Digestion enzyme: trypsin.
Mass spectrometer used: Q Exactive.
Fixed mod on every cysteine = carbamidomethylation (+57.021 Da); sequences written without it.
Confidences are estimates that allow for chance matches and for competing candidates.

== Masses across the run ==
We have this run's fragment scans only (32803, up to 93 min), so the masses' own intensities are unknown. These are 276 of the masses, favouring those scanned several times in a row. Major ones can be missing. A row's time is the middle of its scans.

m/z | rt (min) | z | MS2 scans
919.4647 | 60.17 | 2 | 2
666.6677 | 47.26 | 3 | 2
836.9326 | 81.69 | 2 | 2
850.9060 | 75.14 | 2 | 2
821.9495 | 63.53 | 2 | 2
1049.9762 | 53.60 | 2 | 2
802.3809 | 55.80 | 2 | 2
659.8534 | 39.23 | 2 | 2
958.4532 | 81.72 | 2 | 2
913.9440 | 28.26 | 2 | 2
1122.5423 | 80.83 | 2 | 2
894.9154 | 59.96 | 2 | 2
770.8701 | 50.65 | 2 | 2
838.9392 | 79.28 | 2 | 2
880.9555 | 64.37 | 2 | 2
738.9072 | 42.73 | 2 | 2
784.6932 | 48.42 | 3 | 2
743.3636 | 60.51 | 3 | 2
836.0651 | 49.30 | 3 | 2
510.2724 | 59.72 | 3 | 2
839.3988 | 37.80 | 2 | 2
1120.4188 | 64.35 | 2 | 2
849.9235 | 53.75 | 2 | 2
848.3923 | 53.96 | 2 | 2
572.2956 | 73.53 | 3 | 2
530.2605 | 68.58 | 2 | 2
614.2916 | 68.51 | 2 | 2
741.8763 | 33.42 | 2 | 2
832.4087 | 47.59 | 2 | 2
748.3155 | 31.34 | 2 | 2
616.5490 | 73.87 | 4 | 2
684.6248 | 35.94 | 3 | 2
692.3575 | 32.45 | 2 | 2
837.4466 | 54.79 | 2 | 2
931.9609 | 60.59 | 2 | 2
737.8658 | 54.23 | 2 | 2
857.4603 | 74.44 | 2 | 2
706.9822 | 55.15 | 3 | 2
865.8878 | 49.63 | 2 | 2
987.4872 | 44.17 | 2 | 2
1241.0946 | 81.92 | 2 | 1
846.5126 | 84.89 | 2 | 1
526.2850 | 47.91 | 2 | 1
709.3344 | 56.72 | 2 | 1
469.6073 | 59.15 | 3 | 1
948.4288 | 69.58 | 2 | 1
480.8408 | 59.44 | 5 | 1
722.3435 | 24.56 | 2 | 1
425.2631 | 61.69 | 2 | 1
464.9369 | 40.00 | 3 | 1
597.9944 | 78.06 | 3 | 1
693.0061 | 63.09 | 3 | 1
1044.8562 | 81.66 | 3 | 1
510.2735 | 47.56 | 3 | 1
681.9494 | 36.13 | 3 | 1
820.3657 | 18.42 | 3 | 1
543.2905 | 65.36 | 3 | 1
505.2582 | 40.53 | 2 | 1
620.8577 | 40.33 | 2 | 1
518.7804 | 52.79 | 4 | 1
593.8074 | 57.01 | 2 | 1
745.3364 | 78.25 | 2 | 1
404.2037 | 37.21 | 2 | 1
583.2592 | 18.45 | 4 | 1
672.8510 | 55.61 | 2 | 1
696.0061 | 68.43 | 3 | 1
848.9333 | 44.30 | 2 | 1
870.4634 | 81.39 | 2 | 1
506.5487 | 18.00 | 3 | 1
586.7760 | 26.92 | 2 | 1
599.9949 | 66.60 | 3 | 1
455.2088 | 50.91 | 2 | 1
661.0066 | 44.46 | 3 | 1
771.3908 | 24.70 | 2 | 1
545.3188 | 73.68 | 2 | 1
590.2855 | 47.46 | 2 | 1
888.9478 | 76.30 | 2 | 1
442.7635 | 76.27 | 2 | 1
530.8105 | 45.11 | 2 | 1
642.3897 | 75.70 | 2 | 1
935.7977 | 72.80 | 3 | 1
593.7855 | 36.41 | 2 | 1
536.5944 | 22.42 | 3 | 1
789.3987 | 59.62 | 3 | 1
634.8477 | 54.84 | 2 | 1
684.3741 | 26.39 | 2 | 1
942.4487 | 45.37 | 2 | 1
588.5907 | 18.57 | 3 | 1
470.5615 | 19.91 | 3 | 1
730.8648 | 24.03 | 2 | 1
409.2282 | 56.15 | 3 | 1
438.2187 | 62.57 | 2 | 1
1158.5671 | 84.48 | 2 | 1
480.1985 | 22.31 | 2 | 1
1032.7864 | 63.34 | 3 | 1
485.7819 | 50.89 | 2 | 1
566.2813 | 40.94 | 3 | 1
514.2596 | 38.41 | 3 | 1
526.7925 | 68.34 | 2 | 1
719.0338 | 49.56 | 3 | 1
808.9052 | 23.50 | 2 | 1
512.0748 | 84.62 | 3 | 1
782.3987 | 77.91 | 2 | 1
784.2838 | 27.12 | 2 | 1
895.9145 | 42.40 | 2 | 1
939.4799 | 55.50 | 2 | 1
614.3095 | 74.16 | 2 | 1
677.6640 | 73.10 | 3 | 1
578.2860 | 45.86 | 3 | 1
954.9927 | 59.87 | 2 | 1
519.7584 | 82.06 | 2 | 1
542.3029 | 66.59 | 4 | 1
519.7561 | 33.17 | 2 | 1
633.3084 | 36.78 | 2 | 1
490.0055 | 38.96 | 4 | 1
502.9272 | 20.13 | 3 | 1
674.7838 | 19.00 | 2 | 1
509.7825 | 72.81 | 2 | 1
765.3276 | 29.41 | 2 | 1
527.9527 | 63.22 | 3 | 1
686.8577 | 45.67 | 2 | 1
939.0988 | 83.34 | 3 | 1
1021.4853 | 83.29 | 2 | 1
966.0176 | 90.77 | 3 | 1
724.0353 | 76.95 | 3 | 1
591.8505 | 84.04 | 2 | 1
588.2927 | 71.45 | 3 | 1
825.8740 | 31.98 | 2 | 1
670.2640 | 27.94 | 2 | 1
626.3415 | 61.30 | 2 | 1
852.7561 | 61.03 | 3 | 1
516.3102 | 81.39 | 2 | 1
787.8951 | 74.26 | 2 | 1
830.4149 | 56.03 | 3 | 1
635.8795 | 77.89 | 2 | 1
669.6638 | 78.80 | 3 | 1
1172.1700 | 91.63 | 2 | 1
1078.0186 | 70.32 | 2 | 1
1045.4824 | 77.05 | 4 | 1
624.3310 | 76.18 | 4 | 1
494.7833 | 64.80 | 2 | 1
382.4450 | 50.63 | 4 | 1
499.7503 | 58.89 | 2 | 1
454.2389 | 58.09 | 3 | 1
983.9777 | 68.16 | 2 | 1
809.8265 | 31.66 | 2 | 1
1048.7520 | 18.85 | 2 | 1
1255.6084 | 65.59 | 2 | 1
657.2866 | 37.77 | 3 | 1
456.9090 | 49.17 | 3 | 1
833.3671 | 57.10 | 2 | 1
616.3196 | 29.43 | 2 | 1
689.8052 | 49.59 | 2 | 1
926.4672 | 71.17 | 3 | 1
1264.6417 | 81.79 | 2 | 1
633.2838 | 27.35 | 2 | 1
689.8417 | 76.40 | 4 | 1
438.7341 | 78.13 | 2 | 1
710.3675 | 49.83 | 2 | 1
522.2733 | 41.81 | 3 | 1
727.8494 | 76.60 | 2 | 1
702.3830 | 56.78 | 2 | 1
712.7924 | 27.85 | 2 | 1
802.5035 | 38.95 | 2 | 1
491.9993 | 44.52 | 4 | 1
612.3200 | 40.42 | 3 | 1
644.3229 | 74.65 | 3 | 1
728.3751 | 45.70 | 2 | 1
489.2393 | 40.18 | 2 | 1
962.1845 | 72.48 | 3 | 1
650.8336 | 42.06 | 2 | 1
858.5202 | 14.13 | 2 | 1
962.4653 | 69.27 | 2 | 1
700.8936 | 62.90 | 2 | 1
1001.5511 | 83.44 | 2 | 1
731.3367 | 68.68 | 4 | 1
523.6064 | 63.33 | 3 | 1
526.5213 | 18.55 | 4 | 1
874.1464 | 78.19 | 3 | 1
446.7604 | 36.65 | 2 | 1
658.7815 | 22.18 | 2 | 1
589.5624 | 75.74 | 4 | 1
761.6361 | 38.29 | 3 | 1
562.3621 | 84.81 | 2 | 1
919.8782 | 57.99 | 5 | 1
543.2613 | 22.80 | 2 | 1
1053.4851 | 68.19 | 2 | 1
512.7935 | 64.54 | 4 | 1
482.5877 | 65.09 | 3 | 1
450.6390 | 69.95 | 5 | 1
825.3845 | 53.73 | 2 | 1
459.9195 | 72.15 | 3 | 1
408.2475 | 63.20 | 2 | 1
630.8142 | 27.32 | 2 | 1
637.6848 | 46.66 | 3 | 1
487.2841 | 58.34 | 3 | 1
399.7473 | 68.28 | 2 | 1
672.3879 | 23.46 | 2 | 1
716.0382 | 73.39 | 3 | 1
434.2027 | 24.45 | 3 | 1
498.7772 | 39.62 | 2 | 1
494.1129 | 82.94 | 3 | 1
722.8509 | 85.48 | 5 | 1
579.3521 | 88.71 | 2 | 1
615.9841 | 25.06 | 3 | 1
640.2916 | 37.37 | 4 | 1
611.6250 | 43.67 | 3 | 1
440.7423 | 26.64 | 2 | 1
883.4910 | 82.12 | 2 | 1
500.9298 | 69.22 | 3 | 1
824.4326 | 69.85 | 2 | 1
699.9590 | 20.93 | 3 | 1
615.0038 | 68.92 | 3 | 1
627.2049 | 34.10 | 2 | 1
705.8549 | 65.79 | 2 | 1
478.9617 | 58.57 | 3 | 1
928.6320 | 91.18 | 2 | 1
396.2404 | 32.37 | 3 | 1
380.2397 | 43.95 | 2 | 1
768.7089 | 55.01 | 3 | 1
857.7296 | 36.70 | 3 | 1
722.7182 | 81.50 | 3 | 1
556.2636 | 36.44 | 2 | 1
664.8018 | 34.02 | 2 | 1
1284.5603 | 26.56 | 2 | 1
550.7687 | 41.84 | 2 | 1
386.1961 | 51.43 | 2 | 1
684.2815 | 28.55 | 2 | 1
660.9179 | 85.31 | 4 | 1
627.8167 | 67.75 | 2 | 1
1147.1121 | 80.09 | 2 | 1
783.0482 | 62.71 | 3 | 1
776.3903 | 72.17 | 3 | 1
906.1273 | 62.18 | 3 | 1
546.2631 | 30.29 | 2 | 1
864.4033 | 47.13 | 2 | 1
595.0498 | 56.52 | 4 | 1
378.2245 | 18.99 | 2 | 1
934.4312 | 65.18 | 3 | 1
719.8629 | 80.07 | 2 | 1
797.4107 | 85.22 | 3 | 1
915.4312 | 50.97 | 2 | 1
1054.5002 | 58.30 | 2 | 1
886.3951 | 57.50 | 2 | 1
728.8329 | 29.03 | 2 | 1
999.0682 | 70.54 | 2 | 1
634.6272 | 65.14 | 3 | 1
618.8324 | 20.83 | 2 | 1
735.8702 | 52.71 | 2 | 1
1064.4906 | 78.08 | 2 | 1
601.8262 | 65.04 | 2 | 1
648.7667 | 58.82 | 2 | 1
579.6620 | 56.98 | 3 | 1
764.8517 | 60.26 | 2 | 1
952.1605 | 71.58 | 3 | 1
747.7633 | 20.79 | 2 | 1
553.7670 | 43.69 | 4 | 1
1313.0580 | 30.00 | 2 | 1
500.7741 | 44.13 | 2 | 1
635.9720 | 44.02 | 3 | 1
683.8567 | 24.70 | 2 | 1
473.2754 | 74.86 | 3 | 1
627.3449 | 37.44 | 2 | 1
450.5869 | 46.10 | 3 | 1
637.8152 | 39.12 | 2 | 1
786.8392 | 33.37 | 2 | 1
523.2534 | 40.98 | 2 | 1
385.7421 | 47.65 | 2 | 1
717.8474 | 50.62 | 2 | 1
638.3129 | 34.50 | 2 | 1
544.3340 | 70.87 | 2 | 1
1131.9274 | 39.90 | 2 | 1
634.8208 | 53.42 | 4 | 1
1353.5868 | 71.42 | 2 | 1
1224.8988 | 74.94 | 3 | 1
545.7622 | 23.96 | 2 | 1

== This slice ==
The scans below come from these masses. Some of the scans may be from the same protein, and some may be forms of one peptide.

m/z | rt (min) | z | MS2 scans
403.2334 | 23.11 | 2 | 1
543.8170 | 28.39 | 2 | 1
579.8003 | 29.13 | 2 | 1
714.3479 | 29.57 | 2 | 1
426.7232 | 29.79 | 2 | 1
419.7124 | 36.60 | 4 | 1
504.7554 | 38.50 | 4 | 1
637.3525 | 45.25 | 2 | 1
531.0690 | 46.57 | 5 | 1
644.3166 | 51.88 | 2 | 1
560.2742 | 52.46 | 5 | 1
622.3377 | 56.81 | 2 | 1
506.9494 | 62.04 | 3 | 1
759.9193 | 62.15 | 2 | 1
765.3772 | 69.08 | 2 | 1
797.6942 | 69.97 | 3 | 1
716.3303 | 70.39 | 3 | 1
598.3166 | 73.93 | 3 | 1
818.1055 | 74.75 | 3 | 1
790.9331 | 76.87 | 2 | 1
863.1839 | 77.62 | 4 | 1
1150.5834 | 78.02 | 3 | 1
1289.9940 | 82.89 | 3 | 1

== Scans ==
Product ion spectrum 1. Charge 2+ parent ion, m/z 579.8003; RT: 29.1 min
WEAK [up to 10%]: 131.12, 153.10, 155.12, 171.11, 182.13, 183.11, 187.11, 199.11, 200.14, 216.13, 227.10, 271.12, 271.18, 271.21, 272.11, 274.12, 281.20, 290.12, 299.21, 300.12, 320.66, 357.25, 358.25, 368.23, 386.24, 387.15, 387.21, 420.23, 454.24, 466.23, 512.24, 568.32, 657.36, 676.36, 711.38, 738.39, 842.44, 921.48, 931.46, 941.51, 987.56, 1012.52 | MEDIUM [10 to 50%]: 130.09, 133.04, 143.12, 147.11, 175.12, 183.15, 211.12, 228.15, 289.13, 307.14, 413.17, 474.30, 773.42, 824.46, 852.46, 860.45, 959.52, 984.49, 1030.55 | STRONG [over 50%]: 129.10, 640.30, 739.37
Fragment ions:
147.11 y1
307.14 y2
420.23 y3
931.46 y8
466.23 y8^2+
228.15 b2
454.24 b4
640.30 b6
320.66 b6^2+
739.37 b7
852.46 b8
129.10 y1-H2O
130.09 y1-NH3
289.13 y2-H2O
290.12 y2-NH3
211.12 b2-NH3
711.38 a7
824.46 a8
413.17 PEAD internal
512.24 PEADV internal
133.04 C(cam) immonium
Rank 1: ARPEADVLCK
Reliability: 99%
Other candidates: n/a

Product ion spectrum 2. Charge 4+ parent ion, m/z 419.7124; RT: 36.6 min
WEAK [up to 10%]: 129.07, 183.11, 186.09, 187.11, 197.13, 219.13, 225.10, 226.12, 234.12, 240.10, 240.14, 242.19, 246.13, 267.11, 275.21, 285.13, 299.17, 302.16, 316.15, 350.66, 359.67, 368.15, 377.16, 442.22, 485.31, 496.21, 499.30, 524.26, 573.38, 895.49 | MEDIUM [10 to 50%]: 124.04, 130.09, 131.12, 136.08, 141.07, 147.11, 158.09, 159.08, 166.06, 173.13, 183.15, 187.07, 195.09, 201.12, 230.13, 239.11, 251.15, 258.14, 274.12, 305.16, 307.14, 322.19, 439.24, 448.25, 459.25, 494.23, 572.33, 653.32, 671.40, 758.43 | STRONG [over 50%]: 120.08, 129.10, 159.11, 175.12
Fragment ions:
175.12 y1
322.19 y2
459.25 y3
230.13 y3^2+
572.33 y4
671.40 y5
758.43 y6
895.49 y7
448.25 y7^2+
299.17 y7^3+
187.07 b2
158.09 y1-NH3
305.16 y2-NH3
442.22 y3-NH3
439.24 y7-H2O^2+
159.08 a2
368.15 ETH internal
496.21 THEQ internal
120.08 F immonium
Rank 1: GETHEQVHSVLHFR
Reliability: 99%
Other candidates: n/a

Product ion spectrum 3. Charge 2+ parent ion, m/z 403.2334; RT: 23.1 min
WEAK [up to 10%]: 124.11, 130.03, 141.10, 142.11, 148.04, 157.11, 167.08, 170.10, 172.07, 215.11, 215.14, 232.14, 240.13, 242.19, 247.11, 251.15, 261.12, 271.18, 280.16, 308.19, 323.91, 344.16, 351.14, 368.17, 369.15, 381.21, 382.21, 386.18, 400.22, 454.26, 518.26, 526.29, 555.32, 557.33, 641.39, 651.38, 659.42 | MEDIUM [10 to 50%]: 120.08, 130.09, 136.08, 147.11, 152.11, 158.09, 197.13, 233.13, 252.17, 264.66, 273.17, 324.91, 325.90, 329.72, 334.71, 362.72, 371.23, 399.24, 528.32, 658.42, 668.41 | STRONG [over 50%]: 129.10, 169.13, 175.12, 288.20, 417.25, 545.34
Fragment ions:
175.12 y1
288.20 y2
545.34 y5
273.17 y5^2+
658.42 y6
329.72 y6^2+
261.12 b2
157.11 y1-H2O
158.09 y1-NH3
271.18 y2-NH3
528.32 y5-NH3
264.66 y5-NH3^2+
641.39 y6-NH3
197.13 b2-CH4SO
233.13 a2
371.23 prec-CH4SO^2+
Rank 1: M(ox)LGLSIR
Reliability: 35%
Other candidates: n/a

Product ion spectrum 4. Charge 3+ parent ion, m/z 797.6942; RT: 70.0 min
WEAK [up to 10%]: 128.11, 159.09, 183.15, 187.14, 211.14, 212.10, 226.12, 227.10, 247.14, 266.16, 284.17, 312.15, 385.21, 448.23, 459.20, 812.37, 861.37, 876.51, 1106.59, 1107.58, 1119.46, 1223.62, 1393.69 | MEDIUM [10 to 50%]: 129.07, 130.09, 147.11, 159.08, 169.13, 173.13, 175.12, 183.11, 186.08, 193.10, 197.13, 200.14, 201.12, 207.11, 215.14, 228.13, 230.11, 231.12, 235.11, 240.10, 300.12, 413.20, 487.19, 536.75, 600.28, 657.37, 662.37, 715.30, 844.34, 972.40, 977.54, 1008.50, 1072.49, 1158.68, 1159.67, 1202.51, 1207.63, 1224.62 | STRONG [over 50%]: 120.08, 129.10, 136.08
Fragment ions:
147.11 y1
284.17 y2
1072.49 y9
536.75 y9^2+
487.19 b4
600.28 b5
715.30 b6
844.34 b7
972.40 b8
1119.46 b9
129.10 y1-H2O
130.09 y1-NH3
266.16 y2-H2O
812.37 y7-CH4SO
1008.50 y9-CH4SO
1202.51 b10-H2O
459.20 a4
312.15 PVD internal
120.08 F immonium
Rank 1: DSFHLDEQFTVPVDM(ox)MQAHK
Reliability: 50%
Other candidates: DSFHLDEQFTVPVDMM(ox)QAHK (40%)
Positional isomers that this scan does not fully resolve.

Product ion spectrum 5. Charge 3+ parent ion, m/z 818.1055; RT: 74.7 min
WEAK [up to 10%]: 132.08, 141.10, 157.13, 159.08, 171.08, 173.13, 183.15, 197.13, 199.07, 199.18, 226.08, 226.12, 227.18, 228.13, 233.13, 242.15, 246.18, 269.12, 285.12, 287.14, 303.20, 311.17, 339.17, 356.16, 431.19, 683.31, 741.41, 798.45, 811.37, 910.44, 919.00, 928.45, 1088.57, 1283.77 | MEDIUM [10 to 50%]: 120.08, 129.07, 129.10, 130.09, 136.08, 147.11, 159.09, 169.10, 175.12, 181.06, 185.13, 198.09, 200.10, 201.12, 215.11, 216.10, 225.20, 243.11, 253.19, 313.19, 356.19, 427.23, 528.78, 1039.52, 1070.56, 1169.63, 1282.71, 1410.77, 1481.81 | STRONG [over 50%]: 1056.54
Fragment ions:
147.11 y1
246.18 y2
1056.54 y9
528.78 y9^2+
1169.63 y10
1282.71 y11
1410.77 y12
1481.81 y13
741.41 y13^2+
919.00 y16^2+
129.07 b2
216.10 b3
431.19 b5
129.10 y1-H2O
130.09 y1-NH3
198.09 b3-H2O
269.12 ASQ-H2O internal
287.14 ASQ internal
313.19 QIA internal
356.19 INQ internal
427.23 AINQ internal
683.31 PGERNE internal
Rank 1: GASQSAINQIAQLLPGERNEQVK as its M+1 isotope
Reliability: 98%
Other candidates: n/a

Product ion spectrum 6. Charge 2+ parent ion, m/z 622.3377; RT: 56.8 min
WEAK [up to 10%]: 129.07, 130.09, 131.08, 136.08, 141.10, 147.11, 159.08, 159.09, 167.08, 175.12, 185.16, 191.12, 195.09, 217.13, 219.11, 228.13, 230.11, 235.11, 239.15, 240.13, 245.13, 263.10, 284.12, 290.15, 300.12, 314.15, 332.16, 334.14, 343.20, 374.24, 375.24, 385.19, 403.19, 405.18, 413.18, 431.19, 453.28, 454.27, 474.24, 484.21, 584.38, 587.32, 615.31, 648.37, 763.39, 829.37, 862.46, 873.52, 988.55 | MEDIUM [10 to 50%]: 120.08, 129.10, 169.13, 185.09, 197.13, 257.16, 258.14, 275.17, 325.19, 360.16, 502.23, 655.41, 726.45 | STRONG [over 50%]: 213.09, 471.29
Fragment ions:
147.11 y1
275.17 y2
374.24 y3
471.29 y4
584.38 y5
655.41 y6
726.45 y7
873.52 y8
988.55 y9
159.08 b2
129.10 y1-H2O
130.09 y1-NH3
257.16 y2-H2O
258.14 y2-NH3
453.28 y4-H2O
454.27 y4-NH3
131.08 a2
228.13 a3
290.15 FAA internal
300.12 SPD internal
325.19 PVQ internal
334.14 DFA internal
360.16 PDF internal
405.18 DFAA internal
431.19 PDFA internal
502.23 PDFAA internal
615.31 PDFAAI internal
120.08 F immonium
Rank 1: ASPDFAAIPVQK
Reliability: 99%
Other candidates: n/a

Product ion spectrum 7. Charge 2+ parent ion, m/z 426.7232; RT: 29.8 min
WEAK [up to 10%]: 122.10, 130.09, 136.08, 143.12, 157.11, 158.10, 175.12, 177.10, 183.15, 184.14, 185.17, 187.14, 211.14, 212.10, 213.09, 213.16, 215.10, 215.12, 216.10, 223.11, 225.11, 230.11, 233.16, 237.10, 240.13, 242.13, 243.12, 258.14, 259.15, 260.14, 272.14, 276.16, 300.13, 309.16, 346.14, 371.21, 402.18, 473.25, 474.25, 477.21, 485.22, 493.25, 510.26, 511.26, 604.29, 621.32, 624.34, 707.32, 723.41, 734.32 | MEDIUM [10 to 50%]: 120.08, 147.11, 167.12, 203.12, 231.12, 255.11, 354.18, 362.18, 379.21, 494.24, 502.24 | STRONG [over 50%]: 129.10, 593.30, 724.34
Fragment ions:
223.11 y2
379.21 y3
494.24 y4
593.30 y5
724.34 y6
260.14 b2
362.18 y3-NH3
477.21 y4-NH3
707.32 y6-NH3
242.13 b2-H2O
243.12 b2-NH3
203.12 MV-CO internal
215.10 VD internal
231.12 MV internal
272.14 DR internal
346.14 MVD internal
371.21 VDR internal
502.24 MVDR internal
120.08 F immonium
Rank 1: KMVDRFG
Reliability: 99%
Other candidates: n/a

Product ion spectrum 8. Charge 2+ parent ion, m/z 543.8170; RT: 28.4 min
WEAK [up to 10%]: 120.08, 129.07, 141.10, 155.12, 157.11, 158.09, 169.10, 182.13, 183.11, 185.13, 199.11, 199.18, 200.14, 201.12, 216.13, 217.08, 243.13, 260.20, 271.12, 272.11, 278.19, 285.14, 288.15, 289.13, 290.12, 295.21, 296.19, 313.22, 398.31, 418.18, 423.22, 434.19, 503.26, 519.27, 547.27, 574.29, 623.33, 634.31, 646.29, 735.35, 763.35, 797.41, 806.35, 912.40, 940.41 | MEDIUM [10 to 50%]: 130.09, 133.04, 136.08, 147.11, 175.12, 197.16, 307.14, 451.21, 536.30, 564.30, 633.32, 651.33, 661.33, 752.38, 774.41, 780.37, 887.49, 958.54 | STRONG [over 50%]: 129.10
Fragment ions:
175.12 y1
503.26 y4
574.29 y5
661.33 y6
774.41 y7
887.49 y8
958.54 y9
200.14 b2
313.22 b3
157.11 y1-H2O
158.09 y1-NH3
182.13 b2-H2O
183.11 b2-NH3
295.21 b3-H2O
296.19 b3-NH3
Rank 1: KALISAAQER
Reliability: 99%
Other candidates: n/a

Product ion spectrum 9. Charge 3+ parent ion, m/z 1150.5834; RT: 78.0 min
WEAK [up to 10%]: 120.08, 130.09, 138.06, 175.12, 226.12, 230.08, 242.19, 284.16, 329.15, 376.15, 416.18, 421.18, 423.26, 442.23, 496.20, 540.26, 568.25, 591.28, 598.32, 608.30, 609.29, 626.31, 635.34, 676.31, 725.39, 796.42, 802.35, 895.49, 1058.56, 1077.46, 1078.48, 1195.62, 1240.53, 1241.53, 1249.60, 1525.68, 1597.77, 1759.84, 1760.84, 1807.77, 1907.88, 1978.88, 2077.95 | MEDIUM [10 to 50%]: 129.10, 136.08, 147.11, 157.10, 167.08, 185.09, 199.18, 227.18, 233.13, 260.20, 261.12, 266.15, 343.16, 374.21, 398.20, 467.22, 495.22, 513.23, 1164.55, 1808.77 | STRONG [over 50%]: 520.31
Fragment ions:
147.11 y1
260.20 y2
423.26 y3
520.31 y4
635.34 y5
895.49 y7
1058.56 y8
1195.62 y9
598.32 y9^2+
1597.77 y13
1760.84 y14
1907.88 y15
1164.55 y19^2+
1249.60 y21^2+
227.18 b2
129.10 y1-H2O
130.09 y1-NH3
242.19 y2-H2O
1078.48 y17-H2O^2+
199.18 a2
266.15 PSV-H2O internal
284.16 PSV internal
329.15 VND internal
343.16 NDI internal
374.21 PYL internal
398.20 PSVN internal
416.18 SVND internal
442.23 VNDI internal
513.23 PSVND internal
626.31 PSVNDI internal
120.08 F immonium
136.08 Y immonium
Rank 1: LLPSVNDIVAVGPEHFYATN(deam)DHYFIDPYLK as its M+1 isotope
Reliability: 80%
Other candidates: LLPSVNDIVAVGPEHFYATNDHYFIDPYLK as its M+2 isotope (10%)
Deamidation and a 13C precursor both add about 1 Da.

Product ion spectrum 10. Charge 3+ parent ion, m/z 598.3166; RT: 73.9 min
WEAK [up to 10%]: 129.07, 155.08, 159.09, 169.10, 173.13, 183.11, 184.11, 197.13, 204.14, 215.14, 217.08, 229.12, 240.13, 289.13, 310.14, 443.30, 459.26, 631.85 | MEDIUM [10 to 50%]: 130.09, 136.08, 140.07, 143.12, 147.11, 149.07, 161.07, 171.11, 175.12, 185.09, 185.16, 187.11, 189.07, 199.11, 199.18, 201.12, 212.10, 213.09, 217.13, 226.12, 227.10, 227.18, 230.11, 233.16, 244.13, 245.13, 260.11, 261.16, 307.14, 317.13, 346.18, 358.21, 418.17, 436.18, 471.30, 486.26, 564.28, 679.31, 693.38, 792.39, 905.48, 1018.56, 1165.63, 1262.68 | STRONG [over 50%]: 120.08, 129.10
Fragment ions:
147.11 y1
307.14 y2
436.18 y3
564.28 y4
679.31 y5
792.39 y6
905.48 y7
1018.56 y8
1165.63 y9
1262.68 y10
631.85 y10^2+
171.11 b2
129.10 y1-H2O
130.09 y1-NH3
289.13 y2-H2O
418.17 y3-H2O
143.12 a2
317.13 GMQ internal
346.18 TPF internal
358.21 PFL internal
459.26 TPFL internal
471.30 PFLI internal
486.26 IDKE internal
120.08 F immonium
Rank 1: LGMQTPFLIIDKECK
Reliability: 99%
Other candidates: n/a

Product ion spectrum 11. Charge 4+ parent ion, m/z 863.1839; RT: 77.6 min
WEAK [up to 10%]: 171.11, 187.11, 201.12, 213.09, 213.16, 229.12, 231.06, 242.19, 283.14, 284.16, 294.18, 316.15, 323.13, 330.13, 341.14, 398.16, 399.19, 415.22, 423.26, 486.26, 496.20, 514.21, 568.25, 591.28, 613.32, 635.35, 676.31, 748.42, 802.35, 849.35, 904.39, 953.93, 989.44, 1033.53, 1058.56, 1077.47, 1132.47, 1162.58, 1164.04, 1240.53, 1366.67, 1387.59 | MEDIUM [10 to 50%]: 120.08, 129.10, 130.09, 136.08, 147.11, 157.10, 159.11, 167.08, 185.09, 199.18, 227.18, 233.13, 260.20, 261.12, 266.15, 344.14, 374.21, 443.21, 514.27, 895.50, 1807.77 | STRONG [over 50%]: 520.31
Fragment ions:
147.11 y1
260.20 y2
423.26 y3
520.31 y4
748.42 y6
895.50 y7
1058.56 y8
1164.04 y19^2+
227.18 b2
129.10 y1-H2O
130.09 y1-NH3
242.19 y2-H2O
199.18 a2
266.15 PSV-H2O internal
284.16 PSV internal
330.13 VN(deam)D internal
344.14 N(deam)DI internal
374.21 PYL internal
399.19 PSVN(deam) internal
443.21 VN(deam)DI internal
120.08 F immonium
136.08 Y immonium
Rank 1: LLPSVN(deam)DIVAVGPEHFYATNDHYFIDPYLK as its M+1 isotope
Reliability: 80%
Other candidates: LLPSVNDIVAVGPEHFYATNDHYFIDPYLK as its M+2 isotope (5%); LLPSVNDIVAVGPEHFYATN(deam)DHYFIDPYLK as its M+1 isotope (5%)
Deamidation and a 13C precursor both add about 1 Da.

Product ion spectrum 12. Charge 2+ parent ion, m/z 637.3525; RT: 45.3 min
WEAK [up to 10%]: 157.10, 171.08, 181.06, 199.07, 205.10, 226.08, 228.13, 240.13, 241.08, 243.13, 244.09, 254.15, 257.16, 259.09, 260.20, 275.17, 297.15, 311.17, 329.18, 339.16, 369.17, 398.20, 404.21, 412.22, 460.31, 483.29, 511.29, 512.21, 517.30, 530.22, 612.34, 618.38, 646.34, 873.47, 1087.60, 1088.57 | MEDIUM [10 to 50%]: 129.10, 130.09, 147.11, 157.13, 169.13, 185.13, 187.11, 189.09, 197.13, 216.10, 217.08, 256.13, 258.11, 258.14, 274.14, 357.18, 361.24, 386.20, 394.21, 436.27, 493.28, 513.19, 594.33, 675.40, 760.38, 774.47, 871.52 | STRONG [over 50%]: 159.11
Fragment ions:
147.11 y1
275.17 y2
404.21 y3
517.30 y4
216.10 b2
329.18 b3
129.10 y1-H2O
130.09 y1-NH3
257.16 y2-H2O
258.14 y2-NH3
386.20 y3-H2O
199.07 b2-NH3
311.17 b3-H2O
398.20 b4-H2O
511.29 b5-H2O
Rank 1: QSLSLLDLEQK
Reliability: 95%
Other candidates: n/a

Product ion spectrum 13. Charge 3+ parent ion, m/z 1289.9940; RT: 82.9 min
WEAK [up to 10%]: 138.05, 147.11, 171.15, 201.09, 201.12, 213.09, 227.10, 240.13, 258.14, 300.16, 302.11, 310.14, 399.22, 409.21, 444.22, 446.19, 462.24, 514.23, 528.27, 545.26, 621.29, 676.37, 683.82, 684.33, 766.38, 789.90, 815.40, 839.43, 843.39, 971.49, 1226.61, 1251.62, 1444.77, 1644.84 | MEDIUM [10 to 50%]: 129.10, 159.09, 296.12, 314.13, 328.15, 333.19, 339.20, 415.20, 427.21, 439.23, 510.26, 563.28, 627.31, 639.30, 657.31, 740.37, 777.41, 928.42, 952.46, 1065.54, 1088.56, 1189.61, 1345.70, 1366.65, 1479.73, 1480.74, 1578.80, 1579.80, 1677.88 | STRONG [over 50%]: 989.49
Fragment ions:
147.11 y1
333.19 y2
462.24 y3
563.28 y4
676.37 y5
777.41 y6
989.49 y8
1088.56 y9
1189.61 y10
1345.70 y12
1444.77 y13
1644.84 y15
439.23 b3
766.38 b6
952.46 b7
1065.54 b8
1251.62 b9
1366.65 b10
683.82 b10^2+
1479.73 b11
740.37 b11^2+
1578.80 b12
789.90 b12^2+
1677.88 b13
839.43 b13^2+
129.10 y1-H2O
444.22 y3-H2O
971.49 y8-H2O
201.09 AE internal
201.12 VT internal
213.09 PD internal
227.10 PE internal
240.13 GVT-H2O internal
258.14 GVT internal
296.12 PDT-H2O internal
300.16 VAE internal
310.14 PET-H2O internal
314.13 PDT internal
328.15 PET internal
399.22 VAEV internal
415.20 IWD internal
514.23 PETW internal
528.27 PDTIT internal
627.31 PETWI internal
657.31 PDTITE internal
159.09 W immonium
684.33 b10^2+ iso1
1480.74 b11 iso1
1579.80 b12 iso1
Rank 1: KYFPETWIWDLVVVDSSGVAEVGVTVPDTITEWK as its M+2 isotope
Reliability: 99%
Other candidates: n/a

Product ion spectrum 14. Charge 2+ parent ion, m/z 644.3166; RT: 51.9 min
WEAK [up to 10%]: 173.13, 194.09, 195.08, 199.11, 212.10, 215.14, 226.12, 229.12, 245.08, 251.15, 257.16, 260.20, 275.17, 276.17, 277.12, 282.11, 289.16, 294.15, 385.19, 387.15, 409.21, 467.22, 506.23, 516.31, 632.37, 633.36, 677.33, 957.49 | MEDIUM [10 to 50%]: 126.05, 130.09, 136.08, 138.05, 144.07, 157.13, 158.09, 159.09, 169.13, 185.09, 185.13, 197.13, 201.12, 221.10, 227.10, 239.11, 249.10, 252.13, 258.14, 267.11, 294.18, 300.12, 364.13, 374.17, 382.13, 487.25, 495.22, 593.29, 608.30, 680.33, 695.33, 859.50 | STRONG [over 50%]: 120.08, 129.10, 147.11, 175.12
Fragment ions:
147.11 y1
294.18 y2
409.21 y3
593.29 y5
680.33 y6
267.11 b2
382.13 b3
495.22 b4
608.30 b5
695.33 b6
129.10 y1-H2O
130.09 y1-NH3
276.17 y2-H2O
249.10 b2-H2O
364.13 b3-H2O
677.33 b6-H2O
239.11 a2
467.22 a4
173.13 IS-CO internal
185.09 SP internal
201.12 IS internal
229.12 DL internal
245.08 ED internal
282.11 PSD-H2O internal
300.12 PSD internal
387.15 SPSD internal
120.08 F immonium
Rank 1: HEDLISPSDFK
Reliability: 99%
Other candidates: n/a

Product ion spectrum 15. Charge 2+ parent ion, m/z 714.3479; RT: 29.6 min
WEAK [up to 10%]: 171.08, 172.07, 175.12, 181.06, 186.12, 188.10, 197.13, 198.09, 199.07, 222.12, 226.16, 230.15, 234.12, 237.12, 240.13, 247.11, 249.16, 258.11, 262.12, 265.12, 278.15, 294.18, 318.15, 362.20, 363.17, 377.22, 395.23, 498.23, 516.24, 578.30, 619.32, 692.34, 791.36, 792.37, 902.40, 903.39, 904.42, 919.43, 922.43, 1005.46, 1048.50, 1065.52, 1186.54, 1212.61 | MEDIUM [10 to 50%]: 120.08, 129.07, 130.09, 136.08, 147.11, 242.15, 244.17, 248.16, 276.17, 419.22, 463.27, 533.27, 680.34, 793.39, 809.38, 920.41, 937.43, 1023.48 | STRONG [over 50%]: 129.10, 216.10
Fragment ions:
147.11 y1
248.16 y2
362.20 y3
419.22 y4
533.27 y5
680.34 y6
809.38 y7
937.43 y8
1065.52 y9
1212.61 y10
216.10 b2
363.17 b3
619.32 b5
129.10 y1-H2O
130.09 y1-NH3
230.15 y2-H2O
516.24 y5-NH3
791.36 y7-H2O
919.43 y8-H2O
920.41 y8-NH3
198.09 b2-H2O
199.07 b2-NH3
188.10 a2
172.07 NG internal
234.12 NF-CO internal
258.11 QE internal
262.12 NF internal
276.17 FK internal
120.08 F immonium
Rank 1: TNFKQEFNGNTK
Reliability: 99%
Other candidates: n/a

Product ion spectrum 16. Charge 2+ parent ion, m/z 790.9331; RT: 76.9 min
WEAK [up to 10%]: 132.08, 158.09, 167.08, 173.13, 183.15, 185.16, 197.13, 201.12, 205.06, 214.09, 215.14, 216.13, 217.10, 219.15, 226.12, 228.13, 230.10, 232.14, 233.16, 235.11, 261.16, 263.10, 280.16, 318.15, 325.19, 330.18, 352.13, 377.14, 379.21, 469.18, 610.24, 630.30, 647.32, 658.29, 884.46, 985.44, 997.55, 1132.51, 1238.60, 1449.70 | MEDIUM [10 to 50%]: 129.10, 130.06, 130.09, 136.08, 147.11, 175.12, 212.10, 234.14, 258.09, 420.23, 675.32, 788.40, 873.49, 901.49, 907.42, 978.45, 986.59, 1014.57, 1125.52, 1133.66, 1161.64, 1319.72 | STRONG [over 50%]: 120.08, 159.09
Fragment ions:
147.11 y1
234.14 y2
420.23 y3
675.32 b5
788.40 b6
901.49 b7
1014.57 b8
1161.64 b9
129.10 y1-H2O
130.09 y1-NH3
216.13 y2-H2O
658.29 b5-NH3
884.46 b7-NH3
997.55 b8-NH3
647.32 a5
873.49 a7
233.16 LF-CO internal
261.16 LF internal
120.08 F immonium
159.09 W immonium
Rank 1: RQFNEILLFWSK
Reliability: 99%
Other candidates: n/a

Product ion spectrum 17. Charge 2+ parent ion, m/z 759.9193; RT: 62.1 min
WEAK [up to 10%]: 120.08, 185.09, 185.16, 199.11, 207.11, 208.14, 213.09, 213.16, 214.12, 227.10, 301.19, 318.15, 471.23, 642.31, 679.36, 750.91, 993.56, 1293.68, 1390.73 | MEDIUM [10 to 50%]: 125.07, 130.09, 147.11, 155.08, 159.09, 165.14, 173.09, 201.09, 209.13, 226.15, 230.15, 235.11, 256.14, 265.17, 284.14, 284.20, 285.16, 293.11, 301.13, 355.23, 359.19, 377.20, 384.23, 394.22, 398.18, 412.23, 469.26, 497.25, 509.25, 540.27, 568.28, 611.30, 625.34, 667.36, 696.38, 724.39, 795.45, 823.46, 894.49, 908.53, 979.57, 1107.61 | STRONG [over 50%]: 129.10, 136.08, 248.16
Fragment ions:
147.11 y1
248.16 y2
377.20 y3
540.27 y4
611.30 y5
724.39 y6
823.46 y7
894.49 y8
993.56 y9
1107.61 y10
1293.68 y11
1390.73 y12
226.15 b2
412.23 b3
625.34 b5
696.38 b6
795.45 b7
908.53 b8
979.57 b9
129.10 y1-H2O
130.09 y1-NH3
230.15 y2-H2O
359.19 y3-H2O
208.14 b2-H2O
209.13 b2-NH3
394.22 b3-H2O
509.25 b4-NH3
679.36 b6-NH3
750.91 prec-H2O^2+
185.16 VL-CO internal
207.11 AY-CO internal
213.16 VL internal
214.12 NV internal
235.11 AY internal
256.14 PW-CO internal
284.14 PW internal
284.20 AVL internal
285.16 NVA internal
293.11 YE internal
301.13 WN internal
355.23 AVLA internal
384.23 NVAV internal
398.18 PWN internal
471.23 WNVA internal
497.25 PWNV internal
667.36 PWNVAV internal
136.08 Y immonium
159.09 W immonium
Rank 1: KPWNVAVLAYETK
Reliability: 99%
Other candidates: n/a

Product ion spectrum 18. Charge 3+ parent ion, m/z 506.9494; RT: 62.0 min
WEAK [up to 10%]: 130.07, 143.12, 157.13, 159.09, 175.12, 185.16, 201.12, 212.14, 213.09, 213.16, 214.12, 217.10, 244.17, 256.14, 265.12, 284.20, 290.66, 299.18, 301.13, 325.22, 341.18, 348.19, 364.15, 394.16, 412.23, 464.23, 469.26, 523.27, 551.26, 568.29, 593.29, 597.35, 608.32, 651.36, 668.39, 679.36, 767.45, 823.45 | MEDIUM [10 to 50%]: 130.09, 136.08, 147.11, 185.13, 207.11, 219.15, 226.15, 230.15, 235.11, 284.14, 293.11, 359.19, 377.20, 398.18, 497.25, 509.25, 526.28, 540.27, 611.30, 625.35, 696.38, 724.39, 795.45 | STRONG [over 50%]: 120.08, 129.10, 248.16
Same neutral mass as scan 17, in a different charge state and at about the same time. Recurring here: that scan's b7, y1, y2, y3, y4, y5, y6 and y7.
Fragment ions:
147.11 y1
248.16 y2
377.20 y3
540.27 y4
611.30 y5
724.39 y6
823.45 y7
226.15 b2
412.23 b3
526.28 b4
625.35 b5
696.38 b6
795.45 b7
129.10 y1-H2O
130.09 y1-NH3
230.15 y2-H2O
359.19 y3-H2O
593.29 y5-H2O
509.25 b4-NH3
608.32 b5-NH3
679.36 b6-NH3
597.35 a5
668.39 a6
767.45 a7
157.13 LA-CO internal
185.13 LA internal
185.16 VL-CO internal
207.11 AY-CO internal
213.16 VL internal
214.12 NV internal
235.11 AY internal
256.14 PW-CO internal
265.12 YE-CO internal
284.14 PW internal
284.20 AVL internal
293.11 YE internal
301.13 WN internal
348.19 LAY internal
364.15 AYE internal
394.16 YET internal
398.18 PWN internal
497.25 PWNV internal
568.29 PWNVA internal
136.08 Y immonium
159.09 W immonium
Rank 1: KPWNVAVLAYETK
Reliability: 99%
Other candidates: n/a

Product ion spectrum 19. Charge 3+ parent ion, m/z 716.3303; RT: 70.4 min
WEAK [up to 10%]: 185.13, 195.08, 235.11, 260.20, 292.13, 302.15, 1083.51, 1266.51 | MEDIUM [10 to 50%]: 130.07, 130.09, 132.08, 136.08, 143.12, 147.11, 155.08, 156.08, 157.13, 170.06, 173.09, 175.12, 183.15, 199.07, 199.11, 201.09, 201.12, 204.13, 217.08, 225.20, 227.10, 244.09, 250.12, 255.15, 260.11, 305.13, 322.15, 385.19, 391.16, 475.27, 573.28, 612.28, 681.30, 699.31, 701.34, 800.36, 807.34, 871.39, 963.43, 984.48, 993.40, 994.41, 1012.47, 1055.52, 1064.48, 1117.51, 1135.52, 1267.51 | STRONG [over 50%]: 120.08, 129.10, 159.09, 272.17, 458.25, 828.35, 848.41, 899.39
Fragment ions:
175.12 y1
272.17 y2
458.25 y3
573.28 y4
701.34 y5
848.41 y6
963.43 y7
1064.48 y8
1135.52 y9
612.28 b4
699.31 b5
828.35 b6
899.39 b7
1012.47 b8
1083.51 b9
255.15 y2-NH3
1117.51 y9-H2O
681.30 b5-H2O
800.36 a6
871.39 a7
984.48 a8
1055.52 a9
155.08 AT-H2O internal
157.13 AL-CO internal
173.09 AT internal
185.13 AL internal
199.07 ES-H2O internal
201.09 EA internal
217.08 ES internal
244.09 QD internal
391.16 DFQ internal
120.08 F immonium
136.08 Y immonium
159.09 W immonium
Rank 1: RYYESEALATDFQDWPR
Reliability: 99%
Other candidates: n/a
Probable second peptide in the scan: WYQMGIVSWGEGCDRDGK [z=3] - y1 147.11, y2 204.13, y4 475.27, y7 807.34, y9 993.40, y11 1266.51

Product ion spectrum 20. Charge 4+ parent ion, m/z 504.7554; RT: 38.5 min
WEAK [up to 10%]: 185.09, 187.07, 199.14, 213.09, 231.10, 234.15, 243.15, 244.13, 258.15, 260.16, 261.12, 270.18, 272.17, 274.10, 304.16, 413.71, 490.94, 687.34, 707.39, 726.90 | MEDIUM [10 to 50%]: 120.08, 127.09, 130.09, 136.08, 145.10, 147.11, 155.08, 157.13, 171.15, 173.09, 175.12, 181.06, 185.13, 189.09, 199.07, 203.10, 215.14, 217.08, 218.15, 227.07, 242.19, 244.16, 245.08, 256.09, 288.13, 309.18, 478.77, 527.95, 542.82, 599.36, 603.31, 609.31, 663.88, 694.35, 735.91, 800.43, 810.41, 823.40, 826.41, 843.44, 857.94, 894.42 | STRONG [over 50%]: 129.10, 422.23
Fragment ions:
175.12 y1
309.18 y5^2+
843.44 y7
422.23 y7^2+
478.77 y8^2+
542.82 y9^2+
599.36 y10^2+
663.88 y11^2+
707.39 y12^2+
735.91 y13^2+
490.94 y13^3+
800.43 y14^2+
857.94 y15^2+
173.09 b2
826.41 y7-NH3
413.71 y7-NH3^2+
726.90 y13-H2O^2+
155.08 b2-H2O
145.10 a2
256.09 EGS-H2O internal
274.10 EGS internal
Rank 1: ATEDEGSELKIPEATNRR
Reliability: 99%
Other candidates: n/a

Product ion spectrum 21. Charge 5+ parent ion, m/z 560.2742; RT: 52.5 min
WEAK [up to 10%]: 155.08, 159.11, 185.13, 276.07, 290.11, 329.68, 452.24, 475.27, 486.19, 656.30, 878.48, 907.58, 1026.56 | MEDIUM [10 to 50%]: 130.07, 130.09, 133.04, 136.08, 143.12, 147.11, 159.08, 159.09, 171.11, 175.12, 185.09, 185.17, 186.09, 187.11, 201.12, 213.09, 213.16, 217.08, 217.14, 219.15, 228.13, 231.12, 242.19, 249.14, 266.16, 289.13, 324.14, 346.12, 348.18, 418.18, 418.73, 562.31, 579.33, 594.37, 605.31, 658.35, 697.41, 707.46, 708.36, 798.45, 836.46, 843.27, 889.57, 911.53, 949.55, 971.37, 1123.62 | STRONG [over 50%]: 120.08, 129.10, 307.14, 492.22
Fragment ions:
147.11 y1
307.14 y2
492.22 y4
605.31 y5
266.16 b2
452.24 b3
971.37 b7
486.19 b7^2+
129.10 y1-H2O
130.09 y1-NH3
289.13 y2-H2O
290.11 y2-NH3
418.18 y3-NH3
249.14 b2-NH3
346.12 GQC internal
133.04 C(cam) immonium
159.09 W immonium
Rank 1: KHWEDCDPDLTKRPSLDVIGQCK
Reliability: 90%
Other candidates: n/a

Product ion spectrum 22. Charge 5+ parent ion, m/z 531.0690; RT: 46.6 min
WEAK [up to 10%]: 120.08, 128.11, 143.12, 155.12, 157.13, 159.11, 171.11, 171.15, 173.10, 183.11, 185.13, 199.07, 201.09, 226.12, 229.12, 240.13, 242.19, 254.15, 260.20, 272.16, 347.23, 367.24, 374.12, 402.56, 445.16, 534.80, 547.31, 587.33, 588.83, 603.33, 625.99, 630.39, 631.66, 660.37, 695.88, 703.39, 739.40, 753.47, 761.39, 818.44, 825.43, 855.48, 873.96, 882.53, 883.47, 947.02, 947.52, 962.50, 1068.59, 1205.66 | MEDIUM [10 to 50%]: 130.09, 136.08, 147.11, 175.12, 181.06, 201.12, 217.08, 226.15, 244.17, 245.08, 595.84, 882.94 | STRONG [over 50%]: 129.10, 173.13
Fragment ions:
147.11 y1
244.17 y2
753.47 y6
1068.59 y8
534.80 y8^2+
1205.66 y9
603.33 y9^2+
402.56 y9^3+
703.39 y11^2+
882.94 y14^2+
631.66 y15^3+
201.12 b2
129.10 y1-H2O
130.09 y1-NH3
226.15 y2-H2O
183.11 b2-H2O
173.13 a2
374.12 DEE internal
445.16 DEEA internal
Rank 1: SLDEEAIKEDDSIHWERPQKPK as its M+1 isotope
Reliability: 90%
Other candidates: n/a

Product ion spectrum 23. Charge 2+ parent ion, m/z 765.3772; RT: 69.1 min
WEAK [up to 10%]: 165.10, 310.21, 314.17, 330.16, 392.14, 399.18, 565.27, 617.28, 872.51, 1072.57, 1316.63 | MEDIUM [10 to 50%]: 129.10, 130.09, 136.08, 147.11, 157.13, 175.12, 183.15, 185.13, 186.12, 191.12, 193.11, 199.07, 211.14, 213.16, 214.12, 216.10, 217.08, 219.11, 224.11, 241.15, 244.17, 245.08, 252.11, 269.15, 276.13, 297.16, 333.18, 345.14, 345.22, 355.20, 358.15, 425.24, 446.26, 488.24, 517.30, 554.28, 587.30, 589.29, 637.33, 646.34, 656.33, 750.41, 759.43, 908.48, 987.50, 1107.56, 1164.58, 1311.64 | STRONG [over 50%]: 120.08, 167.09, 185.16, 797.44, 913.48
Fragment ions:
175.12 y1
345.22 y3
637.33 y5
750.41 y6
297.16 b3-H2O
136.08 Y immonium
Rank 1: EKGYCAALYEGLR
Reliability: 90%
Other candidates: n/a

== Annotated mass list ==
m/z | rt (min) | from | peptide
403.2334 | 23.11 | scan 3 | M(ox)LGLSIR (only a guess)
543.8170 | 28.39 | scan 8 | KALISAAQER
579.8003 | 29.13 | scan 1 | ARPEADVLCK
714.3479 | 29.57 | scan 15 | TNFKQEFNGNTK
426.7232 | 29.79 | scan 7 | KMVDRFG
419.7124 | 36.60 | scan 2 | GETHEQVHSVLHFR
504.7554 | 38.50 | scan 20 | ATEDEGSELKIPEATNRR
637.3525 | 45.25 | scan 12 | QSLSLLDLEQK
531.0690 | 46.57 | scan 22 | SLDEEAIKEDDSIHWERPQKPK as its M+1 isotope
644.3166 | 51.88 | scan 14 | HEDLISPSDFK
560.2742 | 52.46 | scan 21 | KHWEDCDPDLTKRPSLDVIGQCK
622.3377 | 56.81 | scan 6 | ASPDFAAIPVQK
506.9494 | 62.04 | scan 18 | KPWNVAVLAYETK
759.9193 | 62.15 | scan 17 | KPWNVAVLAYETK
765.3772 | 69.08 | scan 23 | EKGYCAALYEGLR
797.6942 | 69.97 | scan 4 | DSFHLDEQFTVPVDM(ox)MQAHK (site uncertain)
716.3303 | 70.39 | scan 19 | RYYESEALATDFQDWPR
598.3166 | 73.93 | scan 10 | LGMQTPFLIIDKECK
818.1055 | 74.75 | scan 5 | GASQSAINQIAQLLPGERNEQVK as its M+1 isotope
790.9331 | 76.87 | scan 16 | RQFNEILLFWSK
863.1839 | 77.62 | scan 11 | LLPSVN(deam)DIVAVGPEHFYATNDHYFIDPYLK as its M+1 isotope (uncertain)
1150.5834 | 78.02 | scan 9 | LLPSVNDIVAVGPEHFYATN(deam)DHYFIDPYLK as its M+1 isotope (uncertain)
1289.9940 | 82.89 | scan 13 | KYFPETWIWDLVVVDSSGVAEVGVTVPDTITEWK as its M+2 isotope